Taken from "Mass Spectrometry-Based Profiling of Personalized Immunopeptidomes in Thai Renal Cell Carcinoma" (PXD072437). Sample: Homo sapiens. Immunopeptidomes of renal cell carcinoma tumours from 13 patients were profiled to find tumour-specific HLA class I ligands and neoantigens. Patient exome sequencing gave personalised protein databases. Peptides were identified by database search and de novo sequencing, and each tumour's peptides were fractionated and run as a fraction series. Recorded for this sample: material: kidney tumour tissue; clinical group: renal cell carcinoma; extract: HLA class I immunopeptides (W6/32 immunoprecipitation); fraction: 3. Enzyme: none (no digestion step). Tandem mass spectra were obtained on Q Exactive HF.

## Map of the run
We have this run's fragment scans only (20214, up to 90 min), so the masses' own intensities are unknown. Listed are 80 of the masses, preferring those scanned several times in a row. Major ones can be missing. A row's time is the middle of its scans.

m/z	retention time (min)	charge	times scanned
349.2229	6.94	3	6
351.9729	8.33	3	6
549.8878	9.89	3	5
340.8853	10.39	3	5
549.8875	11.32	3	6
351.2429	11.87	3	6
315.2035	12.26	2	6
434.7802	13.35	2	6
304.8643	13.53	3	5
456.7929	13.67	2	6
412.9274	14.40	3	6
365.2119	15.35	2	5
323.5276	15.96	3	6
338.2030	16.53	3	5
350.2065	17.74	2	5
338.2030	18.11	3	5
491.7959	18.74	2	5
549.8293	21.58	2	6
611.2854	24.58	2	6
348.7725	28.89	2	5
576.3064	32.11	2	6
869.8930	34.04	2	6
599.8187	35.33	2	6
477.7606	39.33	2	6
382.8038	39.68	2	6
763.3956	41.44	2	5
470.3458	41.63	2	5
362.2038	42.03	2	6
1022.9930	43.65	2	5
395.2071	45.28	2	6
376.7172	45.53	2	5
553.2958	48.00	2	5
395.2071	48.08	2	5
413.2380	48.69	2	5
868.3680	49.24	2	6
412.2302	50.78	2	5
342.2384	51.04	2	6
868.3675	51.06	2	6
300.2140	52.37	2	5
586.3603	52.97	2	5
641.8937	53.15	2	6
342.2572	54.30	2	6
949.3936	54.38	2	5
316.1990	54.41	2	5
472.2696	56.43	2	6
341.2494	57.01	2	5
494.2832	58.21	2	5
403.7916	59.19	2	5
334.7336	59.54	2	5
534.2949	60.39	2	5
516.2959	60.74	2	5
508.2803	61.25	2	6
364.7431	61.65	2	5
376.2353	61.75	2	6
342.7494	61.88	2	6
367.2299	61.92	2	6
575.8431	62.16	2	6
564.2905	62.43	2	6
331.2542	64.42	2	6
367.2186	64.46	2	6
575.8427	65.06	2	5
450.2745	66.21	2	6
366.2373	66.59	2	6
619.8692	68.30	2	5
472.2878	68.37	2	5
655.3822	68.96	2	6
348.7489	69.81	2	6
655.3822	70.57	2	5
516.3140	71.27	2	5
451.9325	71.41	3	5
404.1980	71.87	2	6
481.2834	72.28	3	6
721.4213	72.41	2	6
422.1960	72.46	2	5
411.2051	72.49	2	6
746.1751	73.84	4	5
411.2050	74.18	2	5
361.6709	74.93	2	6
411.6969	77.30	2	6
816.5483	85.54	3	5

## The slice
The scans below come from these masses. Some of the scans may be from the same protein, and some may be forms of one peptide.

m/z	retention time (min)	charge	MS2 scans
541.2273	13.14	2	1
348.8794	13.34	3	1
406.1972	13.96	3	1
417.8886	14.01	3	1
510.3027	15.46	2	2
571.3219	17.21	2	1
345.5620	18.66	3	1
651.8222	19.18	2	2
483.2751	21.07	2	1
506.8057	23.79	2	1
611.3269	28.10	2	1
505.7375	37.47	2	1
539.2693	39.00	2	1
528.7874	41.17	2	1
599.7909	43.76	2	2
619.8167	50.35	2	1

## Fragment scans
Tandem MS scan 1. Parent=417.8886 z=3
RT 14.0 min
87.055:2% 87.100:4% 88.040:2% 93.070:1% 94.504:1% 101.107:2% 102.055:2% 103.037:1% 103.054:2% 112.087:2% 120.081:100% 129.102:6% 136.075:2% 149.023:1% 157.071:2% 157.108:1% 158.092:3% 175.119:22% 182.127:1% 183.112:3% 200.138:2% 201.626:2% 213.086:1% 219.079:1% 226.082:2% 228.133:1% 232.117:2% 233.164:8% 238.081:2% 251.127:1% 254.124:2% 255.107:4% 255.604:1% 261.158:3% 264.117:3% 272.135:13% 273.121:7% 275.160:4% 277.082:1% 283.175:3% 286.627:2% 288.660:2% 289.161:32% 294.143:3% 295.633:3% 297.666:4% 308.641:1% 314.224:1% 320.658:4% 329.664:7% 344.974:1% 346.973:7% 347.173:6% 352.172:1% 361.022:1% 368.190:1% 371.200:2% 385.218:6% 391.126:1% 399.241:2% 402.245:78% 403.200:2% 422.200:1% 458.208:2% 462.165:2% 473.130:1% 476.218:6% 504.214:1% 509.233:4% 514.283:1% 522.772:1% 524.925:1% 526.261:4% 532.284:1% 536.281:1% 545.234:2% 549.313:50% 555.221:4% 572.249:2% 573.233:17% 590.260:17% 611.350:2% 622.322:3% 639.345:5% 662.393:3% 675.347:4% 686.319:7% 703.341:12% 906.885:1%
Interpreted peaks:
  175.12 y1 +R
  289.16 y2 +N
  402.25 y3 +I
  201.63 y3++
  549.31 y4 +F
  275.16 y4++
  662.39 y5 +L
  200.14 b2 +KA
  347.17 b3 +M[Oxidation]
  476.22 b4 +E
  590.26 b5 +N
  295.63 b5++
  703.34 b6 +L
  352.17 b6++
  157.11 y1-H2O
  158.09 y1-NH3
  272.14 y2-NH3
  385.22 y3-NH3
  532.28 y4-NH3
  182.13 b2-H2O
  183.11 b2-NH3
  283.18 b3-CH4SO
  458.21 b4-H2O
  526.26 b5-CH4SO
  572.25 b5-H2O
  573.23 b5-NH3
  286.63 b5-H2O++
  639.35 b6-CH4SO
  686.32 b6-NH3
  101.11 a1
  675.35 a6
  219.08 AM[Oxidation] internal
  228.13 NL internal
  233.16 LF-CO internal
  261.16 LF internal
  277.08 M[Oxidation]E internal
  391.13 M[Oxidation]EN internal
  462.17 AM[Oxidation]EN internal
  504.21 M[Oxidation]ENL internal
  87.06 imm. N
  102.06 imm. E
  112.09 imm. R-NH3
  120.08 imm. F
Hits:
1. KAM[Oxidation]ENLFINR	secure, 99%
Protein: Polyunsaturated fatty acid 5-lipoxygenase (ALOX5, P09917)

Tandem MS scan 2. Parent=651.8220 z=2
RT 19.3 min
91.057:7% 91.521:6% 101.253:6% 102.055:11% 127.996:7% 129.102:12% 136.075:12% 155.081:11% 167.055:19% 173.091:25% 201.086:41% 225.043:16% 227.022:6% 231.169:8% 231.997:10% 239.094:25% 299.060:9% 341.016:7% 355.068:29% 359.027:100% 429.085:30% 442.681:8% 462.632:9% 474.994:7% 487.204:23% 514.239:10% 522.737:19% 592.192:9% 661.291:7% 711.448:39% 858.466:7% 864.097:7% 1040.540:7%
Interpreted peaks:
  231.17 y2 +VL
  711.45 y6
  201.09 b2 +AE
  592.19 b5 +EDM[Oxidation]
  487.20 b8++ +PQR
  173.09 a2
  102.06 imm. E
Hits:
1. AEEDM[Oxidation]PQRVVL	probable, 90%
Protein: Mediator of DNA damage checkpoint protein 1 (MDC1, Q14676)

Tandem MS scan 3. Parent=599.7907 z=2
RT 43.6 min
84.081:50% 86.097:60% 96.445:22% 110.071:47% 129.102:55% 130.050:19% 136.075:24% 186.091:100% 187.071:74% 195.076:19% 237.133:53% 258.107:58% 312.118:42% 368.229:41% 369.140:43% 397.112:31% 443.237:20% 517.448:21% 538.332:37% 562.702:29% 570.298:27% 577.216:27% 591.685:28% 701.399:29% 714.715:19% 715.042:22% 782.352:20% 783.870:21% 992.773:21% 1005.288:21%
Interpreted peaks:
  368.23 y3 +HVL
  538.33 y5 +AV
  701.40 y6 +Y
  312.12 b3 +[Gln->pyro-Glu]-QEA
  369.14 b4 +G
  258.11 EAG internal
  86.10 imm. L/I
  110.07 imm. H
  136.08 imm. Y
Hits:
1. [Gln->pyro-Glu]-QEAGEYAVHVL	secure, 99%
Protein: Filamin-A (FLNA, P21333)

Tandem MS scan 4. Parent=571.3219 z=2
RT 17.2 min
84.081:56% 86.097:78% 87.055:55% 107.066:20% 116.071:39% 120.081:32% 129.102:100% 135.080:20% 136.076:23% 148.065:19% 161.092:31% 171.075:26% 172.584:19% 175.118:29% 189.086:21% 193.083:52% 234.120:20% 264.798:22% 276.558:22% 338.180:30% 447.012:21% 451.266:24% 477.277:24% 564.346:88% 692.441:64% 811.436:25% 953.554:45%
Interpreted peaks:
  175.12 y1 +R
  338.18 y2 +Y
  451.27 y3 +I
  564.35 y4 +L
  692.44 y5 +K
  953.55 y7 +NF
  477.28 y7++
  189.09 b2 +ST
  171.08 b2-H2O
  161.09 a2
  84.08 imm. K-NH3
  86.10 imm. L/I
  87.06 imm. N
  120.08 imm. F
  136.08 imm. Y
Hits:
1. STNFKLIYR	secure, 99%
Protein: DCN1-like protein 4 (DCUN1D4, Q92564)

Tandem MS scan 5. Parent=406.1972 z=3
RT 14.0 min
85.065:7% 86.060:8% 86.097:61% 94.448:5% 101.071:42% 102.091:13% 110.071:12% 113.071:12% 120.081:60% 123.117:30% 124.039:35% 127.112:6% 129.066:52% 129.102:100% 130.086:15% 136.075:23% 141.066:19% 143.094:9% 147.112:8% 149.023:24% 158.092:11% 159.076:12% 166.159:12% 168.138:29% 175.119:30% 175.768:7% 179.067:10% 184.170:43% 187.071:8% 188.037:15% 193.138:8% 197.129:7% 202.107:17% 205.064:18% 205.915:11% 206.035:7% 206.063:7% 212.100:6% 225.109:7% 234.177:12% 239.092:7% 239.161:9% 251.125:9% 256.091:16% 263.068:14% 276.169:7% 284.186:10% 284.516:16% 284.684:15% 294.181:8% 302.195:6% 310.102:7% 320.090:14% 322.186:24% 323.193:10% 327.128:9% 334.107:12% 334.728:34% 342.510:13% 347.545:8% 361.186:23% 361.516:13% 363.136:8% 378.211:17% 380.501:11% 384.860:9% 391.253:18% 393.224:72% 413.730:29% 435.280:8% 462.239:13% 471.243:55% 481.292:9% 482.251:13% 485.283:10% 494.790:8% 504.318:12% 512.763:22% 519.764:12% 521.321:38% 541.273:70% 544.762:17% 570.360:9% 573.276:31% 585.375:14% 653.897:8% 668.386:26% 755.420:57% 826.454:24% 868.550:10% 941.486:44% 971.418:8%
Interpreted peaks:
  175.12 y1 +R
  322.19 y2 +F
  393.22 y3 +A
  521.32 y4 +K
  668.39 y5 +F
  755.42 y6 +S
  378.21 y6++
  826.45 y7 +A
  413.73 y7++
  941.49 y8 +D
  471.24 y8++
  544.76 y9++ +M[Oxidation]
  573.28 y10++ +G
  129.07 b2 +AG
  158.09 y1-NH3
  462.24 y8-H2O++
  512.76 y9-CH4SO++
  541.27 y10-CH4SO++
  327.13 b4-CH4SO
  101.07 a2
  320.09 GM[Oxidation]D internal
  334.11 M[Oxidation]DA internal
  120.08 imm. F
Hits:
1. AGM[Oxidation]DASFKAFR	secure, 99%
Protein: WD repeat-containing protein 70 (WDR70, Q9NW82)

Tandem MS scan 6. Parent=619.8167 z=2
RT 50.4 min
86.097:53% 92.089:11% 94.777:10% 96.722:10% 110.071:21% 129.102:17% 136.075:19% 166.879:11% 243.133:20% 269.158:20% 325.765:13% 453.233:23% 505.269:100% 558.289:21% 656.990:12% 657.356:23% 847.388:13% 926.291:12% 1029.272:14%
Interpreted peaks:
  269.16 y2 +HL
  558.29 y5 +TTS
  657.36 y6 +V
  453.23 b4
  86.10 imm. L/I
  110.07 imm. H
Hits:
1. [Gln->pyro-Glu]-QEVLEVTTSHL	probable, 90%
Protein: THAP domain-containing protein 5 (THAP5, Q7Z6K1)

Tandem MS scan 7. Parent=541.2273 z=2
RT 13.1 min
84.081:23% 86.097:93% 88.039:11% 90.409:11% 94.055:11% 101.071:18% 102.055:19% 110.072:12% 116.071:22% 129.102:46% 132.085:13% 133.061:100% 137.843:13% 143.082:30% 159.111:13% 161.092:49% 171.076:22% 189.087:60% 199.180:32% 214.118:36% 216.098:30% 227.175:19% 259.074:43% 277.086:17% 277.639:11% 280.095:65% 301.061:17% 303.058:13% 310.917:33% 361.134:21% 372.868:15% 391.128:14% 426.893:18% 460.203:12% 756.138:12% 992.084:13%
Interpreted peaks:
  133.06 y1 +N
  280.10 y2 +M[Oxidation]
  189.09 b2 +ST
  361.13 b4 +GD
  460.20 b5 +V
  216.10 y2-CH4SO
  391.13 y3-H2O
  171.08 b2-H2O
  161.09 a2
  88.04 imm. D
  102.06 imm. E
Hits:
1. STGDVNVEM[Oxidation]N	secure, 99%
Protein: Keratin, type I cytoskeletal 10 (KRT10, P13645) (or a close relative), a common contaminant

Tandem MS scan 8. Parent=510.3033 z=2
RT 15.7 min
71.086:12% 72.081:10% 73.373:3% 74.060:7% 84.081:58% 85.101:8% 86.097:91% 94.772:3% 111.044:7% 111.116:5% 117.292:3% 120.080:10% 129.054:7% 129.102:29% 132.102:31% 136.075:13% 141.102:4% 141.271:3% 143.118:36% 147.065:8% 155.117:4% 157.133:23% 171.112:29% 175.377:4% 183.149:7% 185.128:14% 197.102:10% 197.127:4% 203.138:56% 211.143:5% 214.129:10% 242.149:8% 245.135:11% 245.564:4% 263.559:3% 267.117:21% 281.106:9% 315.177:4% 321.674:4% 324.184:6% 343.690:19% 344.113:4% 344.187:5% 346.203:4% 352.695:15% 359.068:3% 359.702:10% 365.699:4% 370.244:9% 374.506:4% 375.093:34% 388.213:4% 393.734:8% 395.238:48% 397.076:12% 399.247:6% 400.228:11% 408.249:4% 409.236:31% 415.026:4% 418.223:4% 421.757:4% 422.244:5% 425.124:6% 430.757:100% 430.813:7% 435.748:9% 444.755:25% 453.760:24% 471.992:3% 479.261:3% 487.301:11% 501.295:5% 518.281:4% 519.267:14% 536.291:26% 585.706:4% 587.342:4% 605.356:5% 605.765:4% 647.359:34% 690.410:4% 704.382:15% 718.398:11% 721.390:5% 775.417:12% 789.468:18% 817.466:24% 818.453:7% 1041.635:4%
Interpreted peaks:
  132.10 y1 +I
  203.14 y2 +A
  214.13 b2 +GR
  418.22 b4 +FG
  519.27 b5 +T
  647.36 b6 +K
  324.18 b6++
  704.38 b7 +G
  352.70 b7++
  817.47 b8 +L
  409.24 b8++
  444.76 b9++ +A
  185.13 y2-H2O
  197.10 b2-NH3
  315.18 b6-H2O++
  343.69 b7-H2O++
  400.23 b8-H2O++
  435.75 b9-H2O++
  789.47 a8
  501.30 parent-H2O++
  242.15 GLA internal
  370.24 KGLA internal
  74.06 imm. T
  84.08 imm. K-NH3
  86.10 imm. L/I
  120.08 imm. F
Hits:
1. GRFGTKGLAI	secure, 99%
Protein: ATP-dependent RNA helicase DDX39A (DDX39A, O00148) (or a close relative)

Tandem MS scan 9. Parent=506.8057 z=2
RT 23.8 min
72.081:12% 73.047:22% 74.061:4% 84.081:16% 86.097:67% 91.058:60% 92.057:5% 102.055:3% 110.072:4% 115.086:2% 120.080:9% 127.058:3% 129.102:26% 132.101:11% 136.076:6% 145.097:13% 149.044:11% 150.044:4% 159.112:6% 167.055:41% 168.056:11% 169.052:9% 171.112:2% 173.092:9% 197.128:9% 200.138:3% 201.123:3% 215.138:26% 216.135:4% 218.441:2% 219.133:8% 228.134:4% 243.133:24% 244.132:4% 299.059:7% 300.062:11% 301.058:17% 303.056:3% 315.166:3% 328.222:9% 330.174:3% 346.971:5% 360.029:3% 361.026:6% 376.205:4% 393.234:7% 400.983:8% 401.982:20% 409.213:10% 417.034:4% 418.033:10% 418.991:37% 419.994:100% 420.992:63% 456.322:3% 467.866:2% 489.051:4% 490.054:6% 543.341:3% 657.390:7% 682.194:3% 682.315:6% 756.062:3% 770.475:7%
Interpreted peaks:
  132.10 y1 +L
  328.22 y3 +PV
  657.39 y6 +NSK
  770.48 y7 +I
  243.13 b2 +LE
  215.14 a2
  315.17 INS internal
  330.17 NSK internal
  72.08 imm. V
  84.08 imm. K-NH3
  86.10 imm. L/I
  102.06 imm. E
Hits:
1. LEINSKPVL	secure, 99%
Protein: Suppressor of fused homolog (SUFU, Q9UMX1)

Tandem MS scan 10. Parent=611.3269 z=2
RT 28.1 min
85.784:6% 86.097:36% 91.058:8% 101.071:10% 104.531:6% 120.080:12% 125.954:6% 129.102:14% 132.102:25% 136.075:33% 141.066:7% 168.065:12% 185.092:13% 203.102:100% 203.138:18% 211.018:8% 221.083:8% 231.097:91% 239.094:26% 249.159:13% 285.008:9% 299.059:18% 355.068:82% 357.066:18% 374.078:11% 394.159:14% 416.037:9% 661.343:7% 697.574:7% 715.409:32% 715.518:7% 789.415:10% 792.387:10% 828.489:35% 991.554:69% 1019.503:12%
Interpreted peaks:
  132.10 y1 +L
  203.14 y2 +A
  715.41 y6
  828.49 y7 +L
  991.55 y8 +Y
  231.10 b2 +TE
  394.16 b3 +Y
  792.39 b6 +LER
  1019.50 b8 +VQ
  203.10 a2
  86.10 imm. L/I
  101.07 imm. Q
  136.08 imm. Y
Hits:
1. TEYLERVQAL	secure, 99%
Protein: Calpain-7 (CAPN7, Q9Y6W3)

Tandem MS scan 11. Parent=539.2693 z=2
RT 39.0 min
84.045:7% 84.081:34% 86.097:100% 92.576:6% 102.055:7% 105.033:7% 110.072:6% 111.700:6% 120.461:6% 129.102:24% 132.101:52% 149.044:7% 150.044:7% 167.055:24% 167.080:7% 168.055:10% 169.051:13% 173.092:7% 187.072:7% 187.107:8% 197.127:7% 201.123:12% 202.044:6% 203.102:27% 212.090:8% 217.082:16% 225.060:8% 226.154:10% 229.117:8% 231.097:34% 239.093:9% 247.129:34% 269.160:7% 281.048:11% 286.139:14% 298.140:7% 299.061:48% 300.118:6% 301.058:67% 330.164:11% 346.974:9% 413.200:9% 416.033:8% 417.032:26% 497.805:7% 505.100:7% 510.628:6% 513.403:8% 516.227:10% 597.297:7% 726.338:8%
Interpreted peaks:
  132.10 y1 +L
  247.13 y2 +D
  231.10 b2 +TE
  330.16 b3 +V
  516.23 b5 +GE
  229.12 y2-H2O
  203.10 a2
  286.14 EVG internal
  84.05 imm. E-H2O
  86.10 imm. L/I
  102.06 imm. E
Hits:
1. TEVGEITTDL	secure, 99%
Protein: FACT complex subunit SPT16 (SUPT16H, Q9Y5B9)

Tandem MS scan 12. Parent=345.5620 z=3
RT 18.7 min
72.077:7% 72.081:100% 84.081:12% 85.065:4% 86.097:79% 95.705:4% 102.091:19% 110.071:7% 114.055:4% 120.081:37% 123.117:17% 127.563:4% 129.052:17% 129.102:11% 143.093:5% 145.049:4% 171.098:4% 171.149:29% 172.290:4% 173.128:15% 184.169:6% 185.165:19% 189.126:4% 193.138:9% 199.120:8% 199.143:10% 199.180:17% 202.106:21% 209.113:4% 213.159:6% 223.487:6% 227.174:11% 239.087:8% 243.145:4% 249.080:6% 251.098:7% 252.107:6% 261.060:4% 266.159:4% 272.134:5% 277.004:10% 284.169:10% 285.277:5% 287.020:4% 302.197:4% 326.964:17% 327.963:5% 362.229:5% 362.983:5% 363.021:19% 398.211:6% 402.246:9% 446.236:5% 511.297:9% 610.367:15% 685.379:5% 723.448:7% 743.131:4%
Interpreted peaks:
  284.17 y2 +HK
  398.21 y3 +N
  511.30 y4 +I
  610.37 y5 +V
  723.45 y6 +L
  362.23 y6++
  199.14 b2 +VV
  129.10 y1-H2O
  266.16 y2-H2O
  171.15 a2
  72.08 imm. V
  84.08 imm. K-NH3
  86.10 imm. L/I
  110.07 imm. H
Hits:
1. VVLLVINHK	secure, 99%
Protein: Cell cycle control protein 50A (TMEM30A, Q9NV96)

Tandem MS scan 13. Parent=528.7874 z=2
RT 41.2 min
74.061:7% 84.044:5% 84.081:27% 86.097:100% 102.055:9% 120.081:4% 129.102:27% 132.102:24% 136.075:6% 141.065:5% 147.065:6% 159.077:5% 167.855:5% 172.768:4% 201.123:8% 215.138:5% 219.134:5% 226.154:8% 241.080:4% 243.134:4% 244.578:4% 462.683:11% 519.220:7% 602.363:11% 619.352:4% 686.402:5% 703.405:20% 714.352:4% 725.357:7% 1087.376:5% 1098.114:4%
Interpreted peaks:
  132.10 y1 +L
  219.13 y2 +S
  602.36 y5 +NRL
  703.41 y6 +T
  241.08 b2 +[Gln->pyro-Glu]-QE
  725.36 b6
  201.12 y2-H2O
  84.04 a1
  215.14 IT internal
  243.13 EI internal
  74.06 imm. T
  86.10 imm. L/I
  102.06 imm. E
Hits:
1. [Gln->pyro-Glu]-QEITNRLSL	secure, 99%
Protein: Interferon-induced GTP-binding protein Mx2 (MX2, P20592)

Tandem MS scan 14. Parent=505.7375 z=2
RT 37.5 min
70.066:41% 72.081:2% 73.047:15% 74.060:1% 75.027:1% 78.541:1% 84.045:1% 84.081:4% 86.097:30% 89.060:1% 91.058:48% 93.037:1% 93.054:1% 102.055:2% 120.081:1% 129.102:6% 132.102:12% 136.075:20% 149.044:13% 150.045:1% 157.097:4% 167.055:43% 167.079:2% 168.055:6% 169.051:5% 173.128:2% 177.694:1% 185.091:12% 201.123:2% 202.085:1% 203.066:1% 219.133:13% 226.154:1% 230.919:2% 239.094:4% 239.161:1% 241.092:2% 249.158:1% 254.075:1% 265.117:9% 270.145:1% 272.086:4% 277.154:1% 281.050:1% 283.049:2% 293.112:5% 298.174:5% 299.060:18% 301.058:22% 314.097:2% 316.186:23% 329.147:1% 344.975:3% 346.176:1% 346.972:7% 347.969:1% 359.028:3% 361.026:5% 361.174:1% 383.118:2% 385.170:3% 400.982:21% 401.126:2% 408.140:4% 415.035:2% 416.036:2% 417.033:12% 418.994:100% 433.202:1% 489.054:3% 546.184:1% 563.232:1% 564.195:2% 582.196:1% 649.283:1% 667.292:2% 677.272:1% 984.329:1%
Interpreted peaks:
  132.10 y1 +I
  219.13 y2 +S
  316.19 y3 +P
  293.11 b2 +YE
  408.14 b3 +D
  582.20 b5 +SS
  201.12 y2-H2O
  298.17 y3-H2O
  564.20 b5-H2O
  677.27 b6-H2O
  265.12 a2
  70.07 imm. P
  84.05 imm. E-H2O
  86.10 imm. L/I
  102.06 imm. E
  136.08 imm. Y
Hits:
1. YEDSSLPSI	secure, 99%
Protein: Hepatocyte nuclear factor 4-alpha (HNF4A, P41235)

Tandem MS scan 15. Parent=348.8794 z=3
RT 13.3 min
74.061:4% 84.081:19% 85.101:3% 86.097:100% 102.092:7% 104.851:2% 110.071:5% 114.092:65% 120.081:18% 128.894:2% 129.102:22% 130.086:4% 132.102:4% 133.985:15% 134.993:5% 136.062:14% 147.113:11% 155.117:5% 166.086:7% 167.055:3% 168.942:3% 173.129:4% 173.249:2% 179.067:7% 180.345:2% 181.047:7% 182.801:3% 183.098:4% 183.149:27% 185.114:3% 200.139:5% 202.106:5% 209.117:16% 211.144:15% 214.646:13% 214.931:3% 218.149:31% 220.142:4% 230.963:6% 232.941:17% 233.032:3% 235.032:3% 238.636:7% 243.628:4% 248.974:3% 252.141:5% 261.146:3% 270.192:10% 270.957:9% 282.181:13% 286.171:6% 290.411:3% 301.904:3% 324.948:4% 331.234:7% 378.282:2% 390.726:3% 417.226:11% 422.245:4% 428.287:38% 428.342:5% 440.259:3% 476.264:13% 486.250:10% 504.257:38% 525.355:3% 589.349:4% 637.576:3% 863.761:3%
Interpreted peaks:
  147.11 y1 +K
  74.06 y1++
  218.15 y2 +A
  331.23 y3 +I
  428.29 y4 +P
  214.65 y4++
  270.19 b2 +RL
  417.23 b3 +M[Oxidation]
  209.12 b3++
  504.26 b4 +S
  129.10 y1-H2O
  130.09 y1-NH3
  200.14 y2-H2O
  440.26 b4-CH4SO
  486.25 b4-H2O
  243.63 b4-H2O++
  476.26 a4
  183.15 LP-CO internal
  211.14 LP internal
  282.18 PIA internal
  84.08 imm. K-NH3
  86.10 imm. L/I
Hits:
1. RLM[Oxidation]SLPIAK	secure, 99%
Protein: Bombesin receptor-activated protein C6orf89 (C6orf89, Q6UWU4)

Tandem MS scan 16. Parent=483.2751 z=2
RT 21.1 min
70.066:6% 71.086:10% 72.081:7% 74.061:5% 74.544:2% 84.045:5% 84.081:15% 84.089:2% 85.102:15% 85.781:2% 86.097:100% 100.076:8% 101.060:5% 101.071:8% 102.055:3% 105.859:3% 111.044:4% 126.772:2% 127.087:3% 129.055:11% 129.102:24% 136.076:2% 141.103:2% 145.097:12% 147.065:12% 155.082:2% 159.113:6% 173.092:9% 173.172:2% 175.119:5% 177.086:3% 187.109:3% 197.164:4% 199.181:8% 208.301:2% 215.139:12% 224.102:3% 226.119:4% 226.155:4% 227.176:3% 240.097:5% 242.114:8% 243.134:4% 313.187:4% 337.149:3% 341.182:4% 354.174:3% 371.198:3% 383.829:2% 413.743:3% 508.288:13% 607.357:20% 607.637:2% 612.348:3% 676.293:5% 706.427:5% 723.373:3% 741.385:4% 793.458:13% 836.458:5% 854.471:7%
Interpreted peaks:
  175.12 y1 +R
  508.29 y4 +SFV
  607.36 y5 +V
  706.43 y6 +V
  793.46 y7 +S
  173.09 b2 +AT
  155.08 b2-H2O
  242.11 b3-H2O
  341.18 b4-H2O
  145.10 a2
  72.08 imm. V
  74.06 imm. T
Hits:
1. ATSVVSFVR	secure, 99%
Protein: Required for drug-induced death protein 1 (C1orf115, Q9H7X2)

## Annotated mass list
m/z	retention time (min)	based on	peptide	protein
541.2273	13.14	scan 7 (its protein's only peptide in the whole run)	STGDVNVEM[Oxidation]N	KRT10 (or a close relative), a contaminant (rests on one peptide)
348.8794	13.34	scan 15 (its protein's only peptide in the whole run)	RLM[Oxidation]SLPIAK	C6orf89 (rests on one peptide)
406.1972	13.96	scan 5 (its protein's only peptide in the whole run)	AGM[Oxidation]DASFKAFR	WDR70 (rests on one peptide)
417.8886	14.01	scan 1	KAM[Oxidation]ENLFINR	ALOX5
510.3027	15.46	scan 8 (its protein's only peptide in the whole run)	GRFGTKGLAI	DDX39A (or a close relative) (rests on one peptide)
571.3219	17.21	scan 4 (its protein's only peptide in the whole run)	STNFKLIYR	DCUN1D4 (rests on one peptide)
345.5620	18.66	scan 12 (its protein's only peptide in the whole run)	VVLLVINHK	TMEM30A (rests on one peptide)
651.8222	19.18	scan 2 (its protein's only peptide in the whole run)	AEEDM[Oxidation]PQRVVL	MDC1 (rests on one peptide)
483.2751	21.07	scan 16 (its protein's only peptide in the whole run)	ATSVVSFVR	C1orf115 (rests on one peptide)
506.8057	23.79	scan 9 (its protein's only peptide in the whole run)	LEINSKPVL	SUFU (rests on one peptide)
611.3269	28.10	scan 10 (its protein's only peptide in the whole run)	TEYLERVQAL	CAPN7 (rests on one peptide)
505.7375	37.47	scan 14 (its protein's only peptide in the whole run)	YEDSSLPSI	HNF4A (rests on one peptide)
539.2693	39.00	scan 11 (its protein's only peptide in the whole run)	TEVGEITTDL	SUPT16H (rests on one peptide)
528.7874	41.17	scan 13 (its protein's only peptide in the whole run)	[Gln->pyro-Glu]-QEITNRLSL	MX2 (rests on one peptide)
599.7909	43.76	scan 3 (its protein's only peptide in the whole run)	[Gln->pyro-Glu]-QEAGEYAVHVL	FLNA (rests on one peptide)
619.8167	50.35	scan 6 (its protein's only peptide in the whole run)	[Gln->pyro-Glu]-QEVLEVTTSHL	THAP5 (rests on one peptide)